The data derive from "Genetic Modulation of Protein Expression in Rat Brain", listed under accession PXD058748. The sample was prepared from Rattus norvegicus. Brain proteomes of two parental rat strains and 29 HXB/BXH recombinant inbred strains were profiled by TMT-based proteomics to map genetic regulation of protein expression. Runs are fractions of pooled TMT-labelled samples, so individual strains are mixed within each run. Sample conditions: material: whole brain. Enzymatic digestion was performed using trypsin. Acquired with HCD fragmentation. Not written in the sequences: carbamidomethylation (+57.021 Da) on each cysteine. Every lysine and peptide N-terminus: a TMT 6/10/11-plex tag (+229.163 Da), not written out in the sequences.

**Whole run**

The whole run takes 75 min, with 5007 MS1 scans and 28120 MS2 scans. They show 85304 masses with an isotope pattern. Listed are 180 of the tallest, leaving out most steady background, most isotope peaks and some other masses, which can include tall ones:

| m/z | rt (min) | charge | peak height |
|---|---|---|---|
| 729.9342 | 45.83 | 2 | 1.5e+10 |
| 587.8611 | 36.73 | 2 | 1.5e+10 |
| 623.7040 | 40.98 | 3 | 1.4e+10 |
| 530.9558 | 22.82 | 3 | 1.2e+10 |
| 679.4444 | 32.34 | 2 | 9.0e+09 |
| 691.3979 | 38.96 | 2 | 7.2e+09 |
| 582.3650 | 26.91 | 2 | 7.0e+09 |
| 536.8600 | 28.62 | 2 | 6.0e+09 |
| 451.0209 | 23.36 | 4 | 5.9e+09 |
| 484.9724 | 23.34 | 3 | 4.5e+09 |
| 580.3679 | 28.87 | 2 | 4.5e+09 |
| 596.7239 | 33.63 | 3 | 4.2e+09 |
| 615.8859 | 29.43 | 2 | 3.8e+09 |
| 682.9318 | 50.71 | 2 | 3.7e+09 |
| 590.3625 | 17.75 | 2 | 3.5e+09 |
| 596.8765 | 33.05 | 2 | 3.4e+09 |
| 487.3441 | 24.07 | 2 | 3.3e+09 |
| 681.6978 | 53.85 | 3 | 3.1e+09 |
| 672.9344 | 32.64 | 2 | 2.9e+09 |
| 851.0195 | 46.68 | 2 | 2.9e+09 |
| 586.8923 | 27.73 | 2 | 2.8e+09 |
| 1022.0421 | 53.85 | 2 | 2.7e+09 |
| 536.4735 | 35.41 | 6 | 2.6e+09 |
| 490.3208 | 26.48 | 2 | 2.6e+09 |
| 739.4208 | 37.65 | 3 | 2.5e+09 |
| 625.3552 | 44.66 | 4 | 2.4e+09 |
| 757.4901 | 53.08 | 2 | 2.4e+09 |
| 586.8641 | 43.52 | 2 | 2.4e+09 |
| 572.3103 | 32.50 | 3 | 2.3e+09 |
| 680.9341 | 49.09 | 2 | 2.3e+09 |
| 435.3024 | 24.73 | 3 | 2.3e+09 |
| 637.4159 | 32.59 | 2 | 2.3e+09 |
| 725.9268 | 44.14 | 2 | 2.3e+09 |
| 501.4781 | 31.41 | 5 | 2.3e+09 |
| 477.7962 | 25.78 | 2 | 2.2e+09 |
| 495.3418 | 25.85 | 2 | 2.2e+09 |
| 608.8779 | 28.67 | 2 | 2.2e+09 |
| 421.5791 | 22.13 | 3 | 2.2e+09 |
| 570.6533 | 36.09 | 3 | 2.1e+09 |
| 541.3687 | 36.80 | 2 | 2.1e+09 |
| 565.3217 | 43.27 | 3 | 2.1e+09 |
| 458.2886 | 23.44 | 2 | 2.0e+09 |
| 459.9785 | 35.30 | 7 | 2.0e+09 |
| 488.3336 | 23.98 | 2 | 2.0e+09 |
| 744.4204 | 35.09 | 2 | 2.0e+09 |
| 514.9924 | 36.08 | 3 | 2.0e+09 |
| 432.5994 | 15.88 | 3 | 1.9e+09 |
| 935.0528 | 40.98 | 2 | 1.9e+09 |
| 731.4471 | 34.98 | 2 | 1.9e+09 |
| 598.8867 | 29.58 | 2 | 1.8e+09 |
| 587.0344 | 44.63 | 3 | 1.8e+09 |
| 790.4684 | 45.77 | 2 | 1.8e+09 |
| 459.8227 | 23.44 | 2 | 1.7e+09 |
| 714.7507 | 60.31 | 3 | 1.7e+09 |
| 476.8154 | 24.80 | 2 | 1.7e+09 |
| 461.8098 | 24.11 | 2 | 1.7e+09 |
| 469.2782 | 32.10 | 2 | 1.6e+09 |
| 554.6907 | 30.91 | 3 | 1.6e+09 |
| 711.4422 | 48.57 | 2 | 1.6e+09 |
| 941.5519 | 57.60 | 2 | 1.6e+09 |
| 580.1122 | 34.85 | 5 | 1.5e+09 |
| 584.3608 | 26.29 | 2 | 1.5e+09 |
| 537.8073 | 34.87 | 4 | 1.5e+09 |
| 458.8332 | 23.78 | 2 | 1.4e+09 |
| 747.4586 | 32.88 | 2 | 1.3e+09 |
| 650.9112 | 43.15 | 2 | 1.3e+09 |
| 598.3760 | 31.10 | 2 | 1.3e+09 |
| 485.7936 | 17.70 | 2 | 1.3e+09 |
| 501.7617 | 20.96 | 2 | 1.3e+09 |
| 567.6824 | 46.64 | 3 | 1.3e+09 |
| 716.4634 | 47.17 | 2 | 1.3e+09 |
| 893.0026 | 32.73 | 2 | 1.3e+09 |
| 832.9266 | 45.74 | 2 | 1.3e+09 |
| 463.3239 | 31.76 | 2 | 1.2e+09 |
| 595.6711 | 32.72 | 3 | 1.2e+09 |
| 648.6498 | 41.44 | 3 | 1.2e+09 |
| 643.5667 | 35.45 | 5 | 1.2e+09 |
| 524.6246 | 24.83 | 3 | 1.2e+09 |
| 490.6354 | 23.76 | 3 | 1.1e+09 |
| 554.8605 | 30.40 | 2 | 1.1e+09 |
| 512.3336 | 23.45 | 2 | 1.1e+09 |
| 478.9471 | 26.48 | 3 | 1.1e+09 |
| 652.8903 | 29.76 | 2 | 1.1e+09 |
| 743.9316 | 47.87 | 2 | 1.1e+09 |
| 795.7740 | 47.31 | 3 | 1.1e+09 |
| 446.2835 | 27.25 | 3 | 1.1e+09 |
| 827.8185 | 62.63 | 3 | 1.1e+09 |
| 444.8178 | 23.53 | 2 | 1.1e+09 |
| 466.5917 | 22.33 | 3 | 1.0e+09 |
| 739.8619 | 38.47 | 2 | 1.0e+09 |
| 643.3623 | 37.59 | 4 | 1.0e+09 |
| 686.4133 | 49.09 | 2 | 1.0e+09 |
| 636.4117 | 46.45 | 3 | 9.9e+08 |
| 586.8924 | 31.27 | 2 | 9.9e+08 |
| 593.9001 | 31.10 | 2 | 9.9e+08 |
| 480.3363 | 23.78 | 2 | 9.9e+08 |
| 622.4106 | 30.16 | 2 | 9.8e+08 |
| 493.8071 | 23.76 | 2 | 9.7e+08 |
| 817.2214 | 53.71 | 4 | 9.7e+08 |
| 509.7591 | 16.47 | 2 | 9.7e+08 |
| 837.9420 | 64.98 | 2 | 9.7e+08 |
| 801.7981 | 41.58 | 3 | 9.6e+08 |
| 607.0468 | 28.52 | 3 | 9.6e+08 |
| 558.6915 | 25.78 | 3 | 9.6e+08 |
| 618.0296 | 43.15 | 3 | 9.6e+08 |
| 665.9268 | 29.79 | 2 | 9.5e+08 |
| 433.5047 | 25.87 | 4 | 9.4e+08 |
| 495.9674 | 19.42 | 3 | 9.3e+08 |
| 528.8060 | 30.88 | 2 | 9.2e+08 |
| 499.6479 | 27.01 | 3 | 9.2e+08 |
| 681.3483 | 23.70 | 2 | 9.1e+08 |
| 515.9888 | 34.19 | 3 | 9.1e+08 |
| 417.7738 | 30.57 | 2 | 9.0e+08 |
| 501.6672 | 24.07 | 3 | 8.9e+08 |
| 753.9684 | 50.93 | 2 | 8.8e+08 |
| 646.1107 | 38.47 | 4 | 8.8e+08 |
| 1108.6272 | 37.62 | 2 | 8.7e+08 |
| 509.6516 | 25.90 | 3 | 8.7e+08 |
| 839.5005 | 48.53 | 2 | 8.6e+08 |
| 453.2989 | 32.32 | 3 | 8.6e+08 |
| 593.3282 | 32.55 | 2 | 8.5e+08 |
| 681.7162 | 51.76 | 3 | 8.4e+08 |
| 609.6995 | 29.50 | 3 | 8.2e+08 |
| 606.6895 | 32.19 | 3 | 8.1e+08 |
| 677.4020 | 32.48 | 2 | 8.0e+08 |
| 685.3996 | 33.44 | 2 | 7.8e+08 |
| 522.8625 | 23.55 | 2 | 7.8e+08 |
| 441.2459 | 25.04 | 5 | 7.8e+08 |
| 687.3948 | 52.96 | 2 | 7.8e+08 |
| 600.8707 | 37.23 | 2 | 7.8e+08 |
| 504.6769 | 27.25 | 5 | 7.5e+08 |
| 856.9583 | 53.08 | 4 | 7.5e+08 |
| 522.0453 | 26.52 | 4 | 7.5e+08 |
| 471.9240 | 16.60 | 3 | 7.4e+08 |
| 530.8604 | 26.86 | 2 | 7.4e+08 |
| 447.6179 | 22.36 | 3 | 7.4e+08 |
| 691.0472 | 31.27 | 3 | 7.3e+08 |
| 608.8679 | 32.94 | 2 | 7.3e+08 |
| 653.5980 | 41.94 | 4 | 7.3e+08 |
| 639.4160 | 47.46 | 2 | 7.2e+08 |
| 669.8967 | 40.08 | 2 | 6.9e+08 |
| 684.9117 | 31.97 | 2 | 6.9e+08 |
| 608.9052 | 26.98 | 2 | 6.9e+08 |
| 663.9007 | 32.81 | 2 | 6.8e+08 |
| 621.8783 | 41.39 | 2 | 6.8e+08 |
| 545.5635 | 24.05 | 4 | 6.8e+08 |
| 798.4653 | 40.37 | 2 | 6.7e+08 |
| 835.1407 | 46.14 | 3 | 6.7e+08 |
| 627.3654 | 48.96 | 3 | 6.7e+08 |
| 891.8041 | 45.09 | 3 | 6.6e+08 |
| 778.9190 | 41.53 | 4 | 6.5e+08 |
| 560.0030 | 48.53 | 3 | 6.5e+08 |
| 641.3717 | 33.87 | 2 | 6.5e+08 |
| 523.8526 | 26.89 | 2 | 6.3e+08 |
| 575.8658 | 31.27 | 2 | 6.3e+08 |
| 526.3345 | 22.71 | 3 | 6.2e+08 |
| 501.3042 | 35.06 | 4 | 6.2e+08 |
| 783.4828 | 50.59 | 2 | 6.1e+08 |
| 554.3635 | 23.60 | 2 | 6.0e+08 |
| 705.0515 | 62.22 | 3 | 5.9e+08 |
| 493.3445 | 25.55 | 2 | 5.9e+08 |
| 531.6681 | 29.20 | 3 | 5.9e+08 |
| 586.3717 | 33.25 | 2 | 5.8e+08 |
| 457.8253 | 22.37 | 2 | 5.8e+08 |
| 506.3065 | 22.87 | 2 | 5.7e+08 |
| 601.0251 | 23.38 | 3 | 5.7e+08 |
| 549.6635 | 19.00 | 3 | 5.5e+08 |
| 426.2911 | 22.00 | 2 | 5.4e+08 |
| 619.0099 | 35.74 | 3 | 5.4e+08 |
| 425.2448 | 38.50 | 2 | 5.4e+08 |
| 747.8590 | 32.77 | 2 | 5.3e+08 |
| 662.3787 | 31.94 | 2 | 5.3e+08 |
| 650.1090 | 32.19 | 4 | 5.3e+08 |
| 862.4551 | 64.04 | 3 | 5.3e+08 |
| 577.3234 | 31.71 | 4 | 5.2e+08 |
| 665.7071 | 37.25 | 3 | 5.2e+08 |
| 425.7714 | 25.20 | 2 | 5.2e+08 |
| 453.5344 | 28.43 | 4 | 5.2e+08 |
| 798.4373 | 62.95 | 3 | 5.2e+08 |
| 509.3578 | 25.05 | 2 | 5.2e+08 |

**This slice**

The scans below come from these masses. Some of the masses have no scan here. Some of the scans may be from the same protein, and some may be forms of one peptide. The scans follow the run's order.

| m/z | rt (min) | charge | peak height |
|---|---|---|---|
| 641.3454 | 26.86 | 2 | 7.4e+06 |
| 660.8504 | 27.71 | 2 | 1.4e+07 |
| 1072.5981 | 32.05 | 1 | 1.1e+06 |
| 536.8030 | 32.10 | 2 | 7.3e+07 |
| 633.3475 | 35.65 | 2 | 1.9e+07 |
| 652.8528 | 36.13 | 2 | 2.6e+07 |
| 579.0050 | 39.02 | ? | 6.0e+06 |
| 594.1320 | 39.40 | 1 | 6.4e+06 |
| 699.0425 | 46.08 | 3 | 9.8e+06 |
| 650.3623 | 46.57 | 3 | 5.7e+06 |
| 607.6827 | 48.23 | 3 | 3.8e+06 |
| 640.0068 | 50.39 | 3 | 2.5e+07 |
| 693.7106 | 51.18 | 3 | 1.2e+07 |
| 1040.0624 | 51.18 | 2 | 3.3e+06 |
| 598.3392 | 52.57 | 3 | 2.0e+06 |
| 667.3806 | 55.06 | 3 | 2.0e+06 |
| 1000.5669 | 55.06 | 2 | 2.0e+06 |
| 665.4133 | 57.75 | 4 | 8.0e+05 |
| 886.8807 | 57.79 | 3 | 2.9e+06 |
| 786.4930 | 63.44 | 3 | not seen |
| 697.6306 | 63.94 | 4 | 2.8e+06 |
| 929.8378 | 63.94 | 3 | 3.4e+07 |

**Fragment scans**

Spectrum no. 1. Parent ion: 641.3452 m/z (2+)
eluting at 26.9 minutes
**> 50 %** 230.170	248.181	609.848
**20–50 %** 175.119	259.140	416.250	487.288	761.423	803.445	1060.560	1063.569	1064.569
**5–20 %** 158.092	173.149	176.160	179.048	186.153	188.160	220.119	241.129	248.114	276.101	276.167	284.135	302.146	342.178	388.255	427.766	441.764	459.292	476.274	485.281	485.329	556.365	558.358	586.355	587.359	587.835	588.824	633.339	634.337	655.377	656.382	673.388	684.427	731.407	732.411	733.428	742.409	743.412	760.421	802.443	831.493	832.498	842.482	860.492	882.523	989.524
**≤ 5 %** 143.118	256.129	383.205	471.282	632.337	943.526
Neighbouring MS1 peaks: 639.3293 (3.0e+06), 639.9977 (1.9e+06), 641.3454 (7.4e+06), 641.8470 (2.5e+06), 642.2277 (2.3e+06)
Possible identities:
1) WAVSSVM(ox)TR (99%)
Fragment annotation:
| m/z | ion |
|---|---|
| 158.092 | y1-NH3+ |
| 175.119 | y1+ |
| 230.170 | cleaved tag |
| 259.140 | y2-NH3+ |
| 276.167 | y2+ |
| 388.255 | a1+ |
| 416.250 | b1+ |
| 459.292 | a2+ |
| 487.288 | b2+ |
| 558.358 | a3+ |
| 586.355 | b3+ |
| 632.337 | precursor-H2O++ |
| 655.377 | b4-H2O+ |
| 673.388 | b4+ |
| 731.407 | y7-CH4SO+ |
| 742.409 | b5-H2O+ |
| 760.421 | b5+ |
| 802.443 | y8-CH4SO+ |

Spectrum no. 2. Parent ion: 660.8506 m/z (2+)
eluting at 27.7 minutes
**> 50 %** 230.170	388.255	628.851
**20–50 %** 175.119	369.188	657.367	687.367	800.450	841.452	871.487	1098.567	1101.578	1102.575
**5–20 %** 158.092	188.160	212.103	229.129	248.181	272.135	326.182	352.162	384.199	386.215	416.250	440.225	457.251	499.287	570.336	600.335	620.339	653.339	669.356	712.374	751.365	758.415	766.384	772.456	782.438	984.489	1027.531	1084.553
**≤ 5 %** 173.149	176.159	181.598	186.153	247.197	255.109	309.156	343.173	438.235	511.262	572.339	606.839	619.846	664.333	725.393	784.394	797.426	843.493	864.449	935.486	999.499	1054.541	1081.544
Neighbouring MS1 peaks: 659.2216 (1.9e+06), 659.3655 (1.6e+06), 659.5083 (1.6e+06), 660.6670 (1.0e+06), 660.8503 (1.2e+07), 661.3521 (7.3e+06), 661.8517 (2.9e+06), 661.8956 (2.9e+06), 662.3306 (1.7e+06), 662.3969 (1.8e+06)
Possible identities:
1) WM(ox)TSLAPNR (99%)
Fragment annotation:
| m/z | ion |
|---|---|
| 158.092 | y1-NH3+ |
| 175.119 | y1+ |
| 229.129 | y4++ |
| 230.170 | cleaved tag |
| 272.135 | y2-NH3+ |
| 369.188 | y3-NH3+ |
| 386.215 | y3+ |
| 388.255 | a1+ |
| 416.250 | b1+ |
| 440.225 | y4-NH3+ |
| 457.251 | y4+ |
| 499.287 | b2-CH4SO+ |
| 570.336 | y5+ |
| 600.335 | b3-CH4SO+ |
| 628.851 | precursor-CH4SO++ |
| 657.367 | y6+ |
| 664.333 | b3+ |
| 687.367 | b4-CH4SO+ |
| 751.365 | b4+ |
| 758.415 | y7+ |
| 800.450 | b5-CH4SO+ |
| 841.452 | y8-CH4SO+ |
| 864.449 | b5+ |
| 871.487 | b6-CH4SO+ |
| 935.486 | b6+ |

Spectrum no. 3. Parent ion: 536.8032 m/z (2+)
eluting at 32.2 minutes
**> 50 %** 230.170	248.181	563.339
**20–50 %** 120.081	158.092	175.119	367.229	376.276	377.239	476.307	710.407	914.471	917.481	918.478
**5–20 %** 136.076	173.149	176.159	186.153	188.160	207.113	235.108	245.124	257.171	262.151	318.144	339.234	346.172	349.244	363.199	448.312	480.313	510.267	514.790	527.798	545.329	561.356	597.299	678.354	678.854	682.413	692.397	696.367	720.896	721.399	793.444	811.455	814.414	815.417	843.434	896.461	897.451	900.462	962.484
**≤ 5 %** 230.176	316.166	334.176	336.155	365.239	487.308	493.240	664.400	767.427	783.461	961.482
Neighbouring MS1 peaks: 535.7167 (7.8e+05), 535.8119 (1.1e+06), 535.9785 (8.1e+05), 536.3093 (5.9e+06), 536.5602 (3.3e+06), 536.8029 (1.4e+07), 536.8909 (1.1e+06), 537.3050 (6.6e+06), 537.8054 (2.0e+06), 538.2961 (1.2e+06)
Possible identities:
1) FVSFTSR (99%)
Fragment annotation:
| m/z | ion |
|---|---|
| 120.081 | immonium F |
| 158.092 | y1-NH3+ |
| 175.119 | y1+ |
| 207.113 | int. SF-CO |
| 230.170 | cleaved tag |
| 235.108 | int. SF |
| 245.124 | y2-NH3+ |
| 262.151 | y2+ |
| 316.166 | int. VSF-H2O |
| 318.144 | int. SFT-H2O |
| 334.176 | int. VSF |
| 336.155 | int. SFT |
| 346.172 | y3-NH3+ |
| 349.244 | a1+ |
| 363.199 | y3+ |
| 377.239 | b1+ |
| 448.312 | a2+ |
| 476.307 | b2+ |
| 493.240 | y4-NH3+ |
| 510.267 | y4+ |
| 527.798 | precursor-H2O++ |
| 545.329 | b3-H2O+ |
| 563.339 | b3+ |
| 597.299 | y5+ |
| 678.354 | y6-H2O+ |
| 682.413 | a4+ |
| 692.397 | b4-H2O+ |
| 696.367 | y6+ |
| 710.407 | b4+ |
| 783.461 | a5+ |
| 793.444 | b5-H2O+ |
| 811.455 | b5+ |

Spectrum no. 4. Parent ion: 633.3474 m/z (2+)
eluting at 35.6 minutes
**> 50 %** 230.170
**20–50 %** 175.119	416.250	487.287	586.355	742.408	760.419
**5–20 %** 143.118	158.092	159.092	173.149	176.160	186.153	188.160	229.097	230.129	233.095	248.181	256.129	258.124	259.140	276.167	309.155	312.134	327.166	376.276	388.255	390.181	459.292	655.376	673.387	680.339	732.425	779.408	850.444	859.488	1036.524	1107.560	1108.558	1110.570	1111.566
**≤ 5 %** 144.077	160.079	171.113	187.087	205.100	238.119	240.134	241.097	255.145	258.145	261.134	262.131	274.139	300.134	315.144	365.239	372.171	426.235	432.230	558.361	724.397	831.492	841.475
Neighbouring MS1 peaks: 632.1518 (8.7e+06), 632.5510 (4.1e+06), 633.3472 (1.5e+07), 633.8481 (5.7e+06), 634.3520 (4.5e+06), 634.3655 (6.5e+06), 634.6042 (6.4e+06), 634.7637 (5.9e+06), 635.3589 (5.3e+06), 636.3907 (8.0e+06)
Against scan 1, the neutral mass is about 16.00 Da lighter. Recurring here: scan 1's b1+, b2+, b3+, b4+, b5+, y1+ and y2+.
Possible identities:
1) WAVSSVMTR (99%)
Fragment annotation:
| m/z | ion |
|---|---|
| 143.118 | int. AV-CO |
| 158.092 | y1-NH3+ |
| 159.092 | immonium W |
| 171.113 | int. AV |
| 175.119 | y1+ |
| 205.100 | int. MT-CO |
| 230.170 | cleaved tag |
| 233.095 | int. MT |
| 240.134 | int. AVS-H2O |
| 256.129 | int. VSS-H2O |
| 258.145 | int. AVS |
| 259.140 | y2-NH3+ |
| 274.139 | int. VSS |
| 276.167 | y2+ |
| 388.255 | a1+ |
| 390.181 | y3-NH3+ |
| 416.250 | b1+ |
| 459.292 | a2+ |
| 487.287 | b2+ |
| 558.361 | a3+ |
| 586.355 | b3+ |
| 655.376 | b4-H2O+ |
| 673.387 | b4+ |
| 680.339 | y6+ |
| 732.425 | a5+ |
| 742.408 | b5-H2O+ |
| 760.419 | b5+ |
| 779.408 | y7+ |
| 831.492 | a6+ |
| 841.475 | b6-H2O+ |
| 850.444 | y8+ |
| 859.488 | b6+ |

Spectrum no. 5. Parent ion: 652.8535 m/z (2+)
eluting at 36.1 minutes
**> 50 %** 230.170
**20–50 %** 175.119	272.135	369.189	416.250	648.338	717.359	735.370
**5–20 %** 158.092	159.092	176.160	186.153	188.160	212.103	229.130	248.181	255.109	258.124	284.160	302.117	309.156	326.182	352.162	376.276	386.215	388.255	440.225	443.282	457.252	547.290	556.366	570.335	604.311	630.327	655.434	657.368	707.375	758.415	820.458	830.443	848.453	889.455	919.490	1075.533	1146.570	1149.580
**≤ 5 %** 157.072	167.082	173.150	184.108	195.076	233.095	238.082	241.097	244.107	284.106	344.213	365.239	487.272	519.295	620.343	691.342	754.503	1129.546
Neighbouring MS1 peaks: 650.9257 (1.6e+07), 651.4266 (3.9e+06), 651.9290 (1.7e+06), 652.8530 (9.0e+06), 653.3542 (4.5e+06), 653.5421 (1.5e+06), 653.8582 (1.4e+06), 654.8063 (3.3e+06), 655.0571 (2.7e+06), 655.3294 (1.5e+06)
Compared with scan 2, the neutral mass is about 15.99 Da lighter. Recurring here: scan 2's b1+, y1+, y3+, y4+, y4++, y5+, y6+ and y7+. Shifted by that mass: scan 2's b3+ to 648.338, b4+ to 735.370, b5+ to 848.453, b6+ to 919.490.
Possible identities:
1) WMTSLAPNR (99%)
Fragment annotation:
| m/z | ion |
|---|---|
| 158.092 | y1-NH3+ |
| 159.092 | immonium W |
| 175.119 | y1+ |
| 184.108 | int. PN-CO |
| 212.103 | int. PN |
| 229.130 | y4++ |
| 230.170 | cleaved tag |
| 233.095 | int. MT |
| 272.135 | y2-NH3+ |
| 369.189 | y3-NH3+ |
| 386.215 | y3+ |
| 388.255 | a1+ |
| 416.250 | b1+ |
| 440.225 | y4-NH3+ |
| 457.252 | y4+ |
| 519.295 | a2+ |
| 547.290 | b2+ |
| 570.335 | y5+ |
| 620.343 | a3+ |
| 630.327 | b3-H2O+ |
| 648.338 | b3+ |
| 657.368 | y6+ |
| 707.375 | a4+ |
| 717.359 | b4-H2O+ |
| 735.370 | b4+ |
| 758.415 | y7+ |
| 820.458 | a5+ |
| 830.443 | b5-H2O+ |
| 848.453 | b5+ |
| 889.455 | y8+ |
| 919.490 | b6+ |

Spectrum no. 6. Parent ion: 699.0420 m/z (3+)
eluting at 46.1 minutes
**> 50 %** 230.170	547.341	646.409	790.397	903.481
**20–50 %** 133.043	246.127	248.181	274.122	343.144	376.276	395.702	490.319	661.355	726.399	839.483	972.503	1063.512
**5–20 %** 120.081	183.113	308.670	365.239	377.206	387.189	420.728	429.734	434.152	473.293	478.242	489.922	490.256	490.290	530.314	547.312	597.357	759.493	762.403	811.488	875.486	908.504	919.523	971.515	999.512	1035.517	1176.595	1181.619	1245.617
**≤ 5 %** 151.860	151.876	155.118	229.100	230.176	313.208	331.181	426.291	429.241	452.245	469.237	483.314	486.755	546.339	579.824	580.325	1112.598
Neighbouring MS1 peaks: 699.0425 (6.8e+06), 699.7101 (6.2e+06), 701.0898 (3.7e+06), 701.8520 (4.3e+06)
Possible identities:
1) M(ox)LGNEICLCIVGNK (99%)
Fragment annotation:
| m/z | ion |
|---|---|
| 133.043 | immonium C(cam) |
| 230.170 | cleaved tag |
| 246.127 | int. IC-CO |
| 274.122 | int. IC |
| 376.276 | y1+ |
| 377.206 | b1+ |
| 426.291 | b2-CH4SO+ |
| 434.152 | int. CLC |
| 473.293 | y2-NH3+ |
| 483.314 | b3-CH4SO+ |
| 490.290 | b2+ |
| 490.319 | y2+ |
| 530.314 | y3-NH3+ |
| 547.312 | b3+ |
| 547.341 | y3+ |
| 597.357 | b4-CH4SO+ |
| 646.409 | y4+ |
| 661.355 | b4+ |
| 726.399 | b5-CH4SO+ |
| 759.493 | y5+ |
| 762.403 | a5+ |
| 790.397 | b5+ |
| 839.483 | b6-CH4SO+ |
| 875.486 | a6+ |
| 903.481 | b6+ |
| 919.523 | y6+ |
| 999.512 | b7-CH4SO+ |
| 1035.517 | a7+ |
| 1063.512 | b7+ |
| 1112.598 | b8-CH4SO+ |
| 1176.595 | b8+ |

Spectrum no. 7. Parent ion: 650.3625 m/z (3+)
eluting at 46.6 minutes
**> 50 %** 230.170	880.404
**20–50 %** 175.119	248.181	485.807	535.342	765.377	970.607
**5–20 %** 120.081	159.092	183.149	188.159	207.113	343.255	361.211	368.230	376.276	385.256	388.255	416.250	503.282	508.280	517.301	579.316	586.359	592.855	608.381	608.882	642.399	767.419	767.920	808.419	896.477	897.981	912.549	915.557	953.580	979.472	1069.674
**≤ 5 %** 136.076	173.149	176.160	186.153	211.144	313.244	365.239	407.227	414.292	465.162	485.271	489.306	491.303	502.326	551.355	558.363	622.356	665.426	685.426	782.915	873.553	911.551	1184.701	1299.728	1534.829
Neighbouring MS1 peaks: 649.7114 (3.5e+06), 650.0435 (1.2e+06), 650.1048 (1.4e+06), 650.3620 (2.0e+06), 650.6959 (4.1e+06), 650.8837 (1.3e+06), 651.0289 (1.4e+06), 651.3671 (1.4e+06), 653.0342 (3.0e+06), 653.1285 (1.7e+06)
Possible identities:
1) WSFDDVPMKPLR (99%)
Fragment annotation:
| m/z | ion |
|---|---|
| 120.081 | immonium F |
| 159.092 | immonium W |
| 175.119 | y1+ |
| 183.149 | int. PL-CO |
| 211.144 | int. PL |
| 230.170 | cleaved tag |
| 368.230 | y3-NH3+ |
| 385.256 | y3+ |
| 388.255 | a1+ |
| 416.250 | b1+ |
| 465.162 | int. SFDD |
| 485.271 | b2-H2O+ |
| 485.807 | y6++ |
| 489.306 | int. MK |
| 503.282 | b2+ |
| 535.342 | y7++ |
| 586.359 | int. PMK |
| 592.855 | y8++ |
| 622.356 | a3+ |
| 685.426 | int. VPMK |
| 765.377 | b4+ |
| 767.419 | y11++ |
| 767.920 | y11++ isotope |
| 782.915 | b9++ |
| 873.553 | y5+ |
| 880.404 | b5+ |
| 953.580 | y6-NH3+ |
| 970.607 | y6+ |
| 979.472 | b6+ |
| 1069.674 | y7+ |
| 1184.701 | y8+ |
| 1299.728 | y9+ |

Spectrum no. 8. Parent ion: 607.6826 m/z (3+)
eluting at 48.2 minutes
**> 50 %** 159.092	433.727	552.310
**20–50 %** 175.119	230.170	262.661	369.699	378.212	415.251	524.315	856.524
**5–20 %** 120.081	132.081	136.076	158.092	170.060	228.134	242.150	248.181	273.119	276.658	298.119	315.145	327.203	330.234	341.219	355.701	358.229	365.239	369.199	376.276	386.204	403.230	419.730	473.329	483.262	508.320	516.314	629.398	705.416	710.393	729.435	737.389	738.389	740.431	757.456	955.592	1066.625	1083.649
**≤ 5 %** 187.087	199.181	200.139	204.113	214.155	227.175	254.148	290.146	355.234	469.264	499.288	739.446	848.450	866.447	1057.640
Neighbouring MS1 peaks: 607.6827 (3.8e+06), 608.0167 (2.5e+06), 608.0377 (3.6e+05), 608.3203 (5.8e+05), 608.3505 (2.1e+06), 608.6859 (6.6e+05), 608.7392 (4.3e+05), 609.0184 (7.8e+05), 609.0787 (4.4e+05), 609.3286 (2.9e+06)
Possible identities:
1) QGHWQVVQLLLDR (99%)
Fragment annotation:
| m/z | ion |
|---|---|
| 158.092 | y1-NH3+ |
| 159.092 | immonium W |
| 175.119 | y1+ |
| 199.181 | int. LL-CO |
| 200.139 | int. QV-CO |
| 214.155 | int. QL-CO |
| 227.175 | int. LL |
| 228.134 | int. QV |
| 230.170 | cleaved tag |
| 242.150 | int. QL |
| 273.119 | y2-NH3+ |
| 276.658 | b3++ |
| 290.146 | y2+ |
| 315.145 | int. WQ |
| 327.203 | int. QVV |
| 330.234 | a1+ |
| 341.219 | int. VQL |
| 355.234 | int. QLL |
| 358.229 | b1+ |
| 369.699 | b4++ |
| 386.204 | y3-NH3+ |
| 403.230 | y3+ |
| 415.251 | b2+ |
| 433.727 | b5++ |
| 483.262 | b6++ |
| 499.288 | y4-NH3+ |
| 516.314 | y4+ |
| 524.315 | a3+ |
| 552.310 | b3+ |
| 629.398 | y5+ |
| 710.393 | a4+ |
| 738.389 | b4+ |
| 739.446 | y6-H2O+ |
| 740.431 | y6-NH3+ |
| 757.456 | y6+ |
| 856.524 | y7+ |
| 866.447 | b5+ |
| 955.592 | y8+ |
| 1066.625 | y9-NH3+ |
| 1083.649 | y9+ |

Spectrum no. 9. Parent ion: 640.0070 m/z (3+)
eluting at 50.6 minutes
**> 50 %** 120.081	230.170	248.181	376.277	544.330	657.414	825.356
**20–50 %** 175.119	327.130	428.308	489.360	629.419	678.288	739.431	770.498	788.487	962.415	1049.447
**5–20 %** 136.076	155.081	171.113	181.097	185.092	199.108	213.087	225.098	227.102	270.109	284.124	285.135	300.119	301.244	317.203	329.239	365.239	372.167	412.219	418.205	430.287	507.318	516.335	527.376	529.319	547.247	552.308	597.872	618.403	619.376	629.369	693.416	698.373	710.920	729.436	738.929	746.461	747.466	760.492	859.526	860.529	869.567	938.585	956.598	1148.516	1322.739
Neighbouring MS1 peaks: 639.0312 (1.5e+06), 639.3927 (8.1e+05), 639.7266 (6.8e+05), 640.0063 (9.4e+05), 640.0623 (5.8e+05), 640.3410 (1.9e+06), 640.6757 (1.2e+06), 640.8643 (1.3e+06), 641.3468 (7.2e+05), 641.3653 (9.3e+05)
Possible identities:
1) SLNLLVSHFMENER (99%)
Fragment annotation:
| m/z | ion |
|---|---|
| 120.081 | immonium F |
| 175.119 | y1+ |
| 225.098 | int. SH |
| 230.170 | cleaved tag |
| 285.135 | int. HF |
| 317.203 | b1+ |
| 372.167 | int. SHF |
| 418.205 | y3+ |
| 430.287 | b2+ |
| 516.335 | a3+ |
| 544.330 | b3+ |
| 547.247 | y4+ |
| 629.419 | a4+ |
| 657.414 | b4+ |
| 678.288 | y5+ |
| 770.498 | b5+ |
| 825.356 | y6+ |
| 869.567 | b6+ |
| 938.585 | b7-H2O+ |
| 956.598 | b7+ |
| 962.415 | y7+ |
| 1049.447 | y8+ |
| 1148.516 | y9+ |
Probably co-isolated: VVVNFAPTIQEIK, 3+, precursor 639.39. Ions: y1+ 376.277, b2+ 428.308, y2+ 489.360, b3+ 527.376, y3+ 618.403, y4+ 746.461, b5+ 788.487, b6+ 859.526

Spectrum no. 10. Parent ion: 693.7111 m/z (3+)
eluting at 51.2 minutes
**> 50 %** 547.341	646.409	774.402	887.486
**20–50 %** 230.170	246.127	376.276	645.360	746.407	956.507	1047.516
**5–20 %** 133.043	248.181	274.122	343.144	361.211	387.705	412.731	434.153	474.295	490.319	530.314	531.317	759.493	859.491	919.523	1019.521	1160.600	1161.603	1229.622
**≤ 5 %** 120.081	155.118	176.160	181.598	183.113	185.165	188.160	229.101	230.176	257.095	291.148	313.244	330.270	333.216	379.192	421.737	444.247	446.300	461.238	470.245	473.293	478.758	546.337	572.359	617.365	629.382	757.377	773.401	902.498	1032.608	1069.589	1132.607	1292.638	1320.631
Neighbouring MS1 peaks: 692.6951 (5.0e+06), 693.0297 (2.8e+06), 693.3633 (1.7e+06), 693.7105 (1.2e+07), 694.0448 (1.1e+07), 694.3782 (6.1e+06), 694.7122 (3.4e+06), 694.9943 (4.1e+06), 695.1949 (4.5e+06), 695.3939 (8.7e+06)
Compared with scan 6, the neutral mass is about 15.99 Da lighter. Shared peaks include that scan's y1+, y2+, y3+, y4+, y5+ and y6+. Moved by the same mass: scan 6's b1+ to 361.211, b2+ to 474.295, b3+ to 531.317, b4+ to 645.360, b5+ to 774.402.
Possible identities:
1) MLGNEICLCIVGNK (99%)
Fragment annotation:
| m/z | ion |
|---|---|
| 133.043 | immonium C(cam) |
| 230.170 | cleaved tag |
| 246.127 | int. IC-CO |
| 274.122 | int. IC |
| 333.216 | a1+ |
| 361.211 | b1+ |
| 376.276 | y1+ |
| 434.153 | int. CLC |
| 446.300 | a2+ |
| 473.293 | y2-NH3+ |
| 474.295 | b2+ |
| 490.319 | y2+ |
| 530.314 | y3-NH3+ |
| 531.317 | b3+ |
| 547.341 | y3+ |
| 617.365 | a4+ |
| 629.382 | y4-NH3+ |
| 645.360 | b4+ |
| 646.409 | y4+ |
| 746.407 | a5+ |
| 757.377 | b5-NH3+ |
| 759.493 | y5+ |
| 774.402 | b5+ |
| 859.491 | a6+ |
| 887.486 | b6+ |
| 902.498 | y6-NH3+ |
| 919.523 | y6+ |
| 1019.521 | a7+ |
| 1032.608 | y7+ |
| 1047.516 | b7+ |
| 1132.607 | a8+ |
| 1160.600 | b8+ |
| 1161.603 | b8+ isotope |
| 1292.638 | a9+ |
| 1320.631 | b9+ |

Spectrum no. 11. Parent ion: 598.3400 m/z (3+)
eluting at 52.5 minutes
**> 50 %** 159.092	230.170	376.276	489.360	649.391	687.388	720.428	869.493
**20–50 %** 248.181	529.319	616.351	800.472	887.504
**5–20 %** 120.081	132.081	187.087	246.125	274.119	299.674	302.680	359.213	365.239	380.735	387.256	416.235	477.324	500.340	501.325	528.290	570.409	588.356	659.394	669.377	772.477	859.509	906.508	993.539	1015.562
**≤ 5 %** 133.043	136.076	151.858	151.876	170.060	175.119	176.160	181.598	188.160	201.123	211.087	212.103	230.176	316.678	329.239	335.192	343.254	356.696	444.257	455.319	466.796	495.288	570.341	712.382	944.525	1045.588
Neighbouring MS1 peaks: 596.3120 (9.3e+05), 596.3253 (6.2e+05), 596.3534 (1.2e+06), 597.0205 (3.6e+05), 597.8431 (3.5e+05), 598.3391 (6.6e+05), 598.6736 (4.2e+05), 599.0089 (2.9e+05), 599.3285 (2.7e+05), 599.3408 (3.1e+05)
Possible identities:
1) EGLSALSWACLK (99%)
Fragment annotation:
| m/z | ion |
|---|---|
| 133.043 | immonium C(cam) |
| 159.092 | immonium W |
| 201.123 | int. LS |
| 230.170 | cleaved tag |
| 246.125 | int. SW-CO |
| 274.119 | int. SW |
| 359.213 | b1+ |
| 376.276 | y1+ |
| 416.235 | b2+ |
| 489.360 | y2+ |
| 501.325 | a3+ |
| 529.319 | b3+ |
| 588.356 | a4+ |
| 616.351 | b4+ |
| 649.391 | y3+ |
| 659.394 | a5+ |
| 669.377 | b5-H2O+ |
| 687.388 | b5+ |
| 720.428 | y4+ |
| 772.477 | a6+ |
| 800.472 | b6+ |
| 859.509 | a7+ |
| 869.493 | b7-H2O+ |
| 887.504 | b7+ |
| 906.508 | y5+ |
| 993.539 | y6+ |

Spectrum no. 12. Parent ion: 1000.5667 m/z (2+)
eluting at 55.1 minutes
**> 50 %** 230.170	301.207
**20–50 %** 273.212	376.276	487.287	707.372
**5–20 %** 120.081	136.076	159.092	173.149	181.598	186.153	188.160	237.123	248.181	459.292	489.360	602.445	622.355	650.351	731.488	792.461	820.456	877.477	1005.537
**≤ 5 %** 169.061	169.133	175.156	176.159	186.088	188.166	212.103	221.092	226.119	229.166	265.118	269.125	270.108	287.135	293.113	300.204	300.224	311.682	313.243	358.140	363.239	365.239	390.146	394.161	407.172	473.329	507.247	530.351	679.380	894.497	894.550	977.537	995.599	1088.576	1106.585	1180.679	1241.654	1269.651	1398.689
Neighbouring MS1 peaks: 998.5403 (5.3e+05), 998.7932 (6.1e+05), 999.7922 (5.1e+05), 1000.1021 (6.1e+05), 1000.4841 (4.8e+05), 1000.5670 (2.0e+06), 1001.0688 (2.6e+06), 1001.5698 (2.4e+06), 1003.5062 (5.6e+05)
Possible identities:
1) AWYGLGQTYEILK (99%)
Fragment annotation:
| m/z | ion |
|---|---|
| 136.076 | immonium Y |
| 159.092 | immonium W |
| 186.088 | int. GQ |
| 221.092 | int. YG |
| 230.170 | cleaved tag |
| 237.123 | int. TY-CO |
| 265.118 | int. TY |
| 269.125 | int. GQT-H2O |
| 273.212 | a1+ |
| 287.135 | int. GQT |
| 293.113 | int. YE |
| 301.207 | b1+ |
| 376.276 | y1+ |
| 394.161 | int. TYE |
| 407.172 | int. WYG |
| 459.292 | a2+ |
| 487.287 | b2+ |
| 489.360 | y2+ |
| 507.247 | int. TYEI |
| 602.445 | y3+ |
| 622.355 | a3+ |
| 650.351 | b3+ |
| 679.380 | a4+ |
| 707.372 | b4+ |
| 731.488 | y4+ |
| 792.461 | a5+ |
| 820.456 | b5+ |
| 877.477 | b6+ |
| 894.550 | y5+ |
| 977.537 | a7+ |
| 995.599 | y6+ |
| 1005.537 | b7+ |
| 1088.576 | b8-H2O+ |
| 1106.585 | b8+ |
| 1180.679 | y8+ |
| 1241.654 | a9+ |
| 1269.651 | b9+ |
| 1398.689 | b10+ |

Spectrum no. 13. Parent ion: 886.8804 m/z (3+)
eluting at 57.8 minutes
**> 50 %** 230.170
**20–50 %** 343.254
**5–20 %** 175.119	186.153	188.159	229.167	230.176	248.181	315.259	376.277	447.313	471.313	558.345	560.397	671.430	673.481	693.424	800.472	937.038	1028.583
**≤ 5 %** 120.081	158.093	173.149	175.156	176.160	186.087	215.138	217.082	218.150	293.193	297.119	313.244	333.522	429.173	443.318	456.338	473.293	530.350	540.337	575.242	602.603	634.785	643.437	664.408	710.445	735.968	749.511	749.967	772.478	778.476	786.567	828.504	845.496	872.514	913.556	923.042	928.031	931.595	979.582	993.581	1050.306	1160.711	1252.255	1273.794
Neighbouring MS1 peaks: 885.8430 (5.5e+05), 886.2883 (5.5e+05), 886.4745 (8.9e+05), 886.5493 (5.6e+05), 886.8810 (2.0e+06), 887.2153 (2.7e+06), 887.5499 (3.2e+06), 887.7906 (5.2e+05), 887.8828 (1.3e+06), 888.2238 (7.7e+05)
Possible identities:
1) IQSLELDKLGTSELLLAK (99%)
Fragment annotation:
| m/z | ion |
|---|---|
| 217.082 | int. SE |
| 230.170 | cleaved tag |
| 315.259 | a1+ |
| 343.254 | b1+ |
| 376.277 | y1+ |
| 443.318 | a2+ |
| 447.313 | y2+ |
| 471.313 | b2+ |
| 473.293 | int. DK |
| 530.350 | a3+ |
| 540.337 | b3-H2O+ |
| 558.345 | b3+ |
| 560.397 | y3+ |
| 643.437 | a4+ |
| 671.430 | b4+ |
| 673.481 | y4+ |
| 693.424 | b8++ |
| 749.967 | b9++ |
| 772.478 | a5+ |
| 778.476 | b10++ |
| 786.567 | y5+ |
| 800.472 | b5+ |
| 872.514 | b12++ |
| 913.556 | b6+ |
| 928.031 | b13-H2O++ |
| 937.038 | b13++ |
| 993.581 | b14++ |
| 1028.583 | b7+ |
| 1160.711 | y9+ |
| 1273.794 | y10+ |

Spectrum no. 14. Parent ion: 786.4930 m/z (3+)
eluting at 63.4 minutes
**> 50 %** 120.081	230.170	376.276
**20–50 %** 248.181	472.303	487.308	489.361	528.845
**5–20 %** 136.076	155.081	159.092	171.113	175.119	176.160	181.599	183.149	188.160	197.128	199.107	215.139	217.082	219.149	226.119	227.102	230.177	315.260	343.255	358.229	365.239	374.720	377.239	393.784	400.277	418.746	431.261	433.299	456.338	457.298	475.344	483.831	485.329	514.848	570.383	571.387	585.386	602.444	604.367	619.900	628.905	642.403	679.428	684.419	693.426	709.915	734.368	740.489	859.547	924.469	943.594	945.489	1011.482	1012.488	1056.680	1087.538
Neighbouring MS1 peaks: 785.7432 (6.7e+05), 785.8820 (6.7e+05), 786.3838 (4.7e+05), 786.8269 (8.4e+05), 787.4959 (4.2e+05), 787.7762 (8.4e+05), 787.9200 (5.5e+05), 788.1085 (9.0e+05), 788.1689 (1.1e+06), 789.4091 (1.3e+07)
Possible identities:
1) KNLELLSEIEQLIK (99%)
Fragment annotation:
| m/z | ion |
|---|---|
| 230.170 | cleaved tag |
| 376.276 | y1+ |
| 472.303 | b4++ |
| 489.361 | y2+ |
| 528.845 | b5++ |
| 585.386 | b6++ |
| 602.444 | y3+ |
| 619.900 | b7-H2O++ |
| 628.905 | b7++ |
| 684.419 | b8-H2O++ |
| 693.426 | b8++ |
| 859.547 | y5+ |
| 943.594 | b4+ |
| 1056.680 | b5+ |

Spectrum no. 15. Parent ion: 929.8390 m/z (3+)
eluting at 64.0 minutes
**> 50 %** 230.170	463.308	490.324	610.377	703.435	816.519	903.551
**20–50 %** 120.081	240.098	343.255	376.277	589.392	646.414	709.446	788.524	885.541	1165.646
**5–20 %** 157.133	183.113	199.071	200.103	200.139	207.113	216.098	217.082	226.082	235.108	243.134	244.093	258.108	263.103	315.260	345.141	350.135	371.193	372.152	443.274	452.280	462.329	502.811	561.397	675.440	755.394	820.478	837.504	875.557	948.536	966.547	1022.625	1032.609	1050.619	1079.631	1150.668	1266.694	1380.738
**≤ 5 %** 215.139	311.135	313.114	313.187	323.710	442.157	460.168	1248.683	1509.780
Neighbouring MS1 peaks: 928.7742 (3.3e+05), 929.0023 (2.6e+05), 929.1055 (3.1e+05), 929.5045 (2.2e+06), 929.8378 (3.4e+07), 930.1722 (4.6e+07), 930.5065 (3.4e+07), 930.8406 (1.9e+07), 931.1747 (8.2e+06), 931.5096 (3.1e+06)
Possible identities:
1) LFVGGLSFDTNEQALEQVFSK (99%)
Fragment annotation:
| m/z | ion |
|---|---|
| 120.081 | immonium F |
| 199.071 | int. DT-H2O |
| 200.103 | int. QA |
| 207.113 | int. SF-CO |
| 215.139 | int. LE-CO |
| 216.098 | int. TN |
| 217.082 | int. DT |
| 226.082 | int. NE-H2O |
| 230.170 | cleaved tag |
| 235.108 | int. SF |
| 240.098 | int. EQ-H2O |
| 243.134 | int. LE |
| 244.093 | int. NE |
| 258.108 | int. EQ |
| 263.103 | int. FD |
| 313.187 | int. QAL |
| 315.260 | a1+ |
| 343.255 | b1+ |
| 345.141 | int. TNE |
| 350.135 | int. SFD |
| 371.193 | int. LEQ |
| 372.152 | int. NEQ |
| 376.277 | y1+ |
| 460.168 | int. DTNE |
| 462.329 | a2+ |
| 463.308 | y2+ |
| 490.324 | b2+ |
| 561.397 | a3+ |
| 589.392 | b3+ |
| 610.377 | y3+ |
| 646.414 | b4+ |
| 675.440 | a5+ |
| 703.435 | b5+ |
| 709.446 | y4+ |
| 788.524 | a6+ |
| 816.519 | b6+ |
| 820.478 | y5-NH3+ |
| 837.504 | y5+ |
| 875.557 | a7+ |
| 885.541 | b7-H2O+ |
| 903.551 | b7+ |
| 948.536 | y6-H2O+ |
| 966.547 | y6+ |
| 1022.625 | a8+ |
| 1032.609 | b8-H2O+ |
| 1050.619 | b8+ |
| 1079.631 | y7+ |
| 1150.668 | y8+ |
| 1165.646 | b9+ |
| 1248.683 | b10-H2O+ |
| 1266.694 | b10+ |
| 1380.738 | b11+ |
| 1509.780 | b12+ |

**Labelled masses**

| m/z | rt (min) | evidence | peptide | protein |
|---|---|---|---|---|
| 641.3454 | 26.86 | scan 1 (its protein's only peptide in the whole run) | WAVSSVM(ox)TR | Setd3 (rests on one peptide) |
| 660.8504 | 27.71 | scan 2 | WM(ox)TSLAPNR | Ngef |
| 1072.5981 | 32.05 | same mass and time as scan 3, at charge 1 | FVSFTSR | Ngef |
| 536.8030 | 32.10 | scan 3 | FVSFTSR | Ngef |
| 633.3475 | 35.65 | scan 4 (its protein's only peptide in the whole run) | WAVSSVMTR | Setd3 (rests on one peptide) |
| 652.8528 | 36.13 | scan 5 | WMTSLAPNR | Ngef |
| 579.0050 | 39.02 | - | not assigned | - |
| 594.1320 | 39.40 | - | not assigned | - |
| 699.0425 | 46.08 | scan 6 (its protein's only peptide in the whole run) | M(ox)LGNEICLCIVGNK | Rab21 (rests on one peptide) |
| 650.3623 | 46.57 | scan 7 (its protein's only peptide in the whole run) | WSFDDVPMKPLR | Bccip (rests on one peptide) |
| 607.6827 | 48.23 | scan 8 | QGHWQVVQLLLDR | Tanc1 |
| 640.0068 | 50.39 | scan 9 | SLNLLVSHFMENER | Ngef |
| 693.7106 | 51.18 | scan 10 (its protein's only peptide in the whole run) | MLGNEICLCIVGNK | Rab21 (rests on one peptide) |
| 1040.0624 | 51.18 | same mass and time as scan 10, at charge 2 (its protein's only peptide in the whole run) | MLGNEICLCIVGNK | Rab21 (rests on one peptide) |
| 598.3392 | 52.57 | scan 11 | EGLSALSWACLK | Tanc1 |
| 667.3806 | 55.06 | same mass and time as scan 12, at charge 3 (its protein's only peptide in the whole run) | AWYGLGQTYEILK | Cdc23 (rests on one peptide) |
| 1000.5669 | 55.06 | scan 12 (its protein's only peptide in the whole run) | AWYGLGQTYEILK | Cdc23 (rests on one peptide) |
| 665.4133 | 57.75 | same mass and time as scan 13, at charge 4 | IQSLELDKLGTSELLLAK | Asap1 |
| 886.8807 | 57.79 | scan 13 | IQSLELDKLGTSELLLAK | Asap1 |
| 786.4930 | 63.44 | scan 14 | KNLELLSEIEQLIK | Cdc42bpa |
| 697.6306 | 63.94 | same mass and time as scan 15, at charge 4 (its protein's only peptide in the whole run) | LFVGGLSFDTNEQALEQVFSK | Cirbp (rests on one peptide) |
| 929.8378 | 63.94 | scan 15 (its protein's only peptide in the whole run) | LFVGGLSFDTNEQALEQVFSK | Cirbp (rests on one peptide) |

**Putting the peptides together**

- Scans 2, 3, 5 and 9: 3 peptides of Ephexin-1 (Ngef, Q5BKC9). These scans cover residues 282-295, 583-591 and 595-601 of its 701 residues.
- Scans 8 and 11: 2 peptides of Protein TANC1 (Tanc1, Q6F6B3). These scans cover residues 1112-1124 and 1167-1178 of its 1849 residues.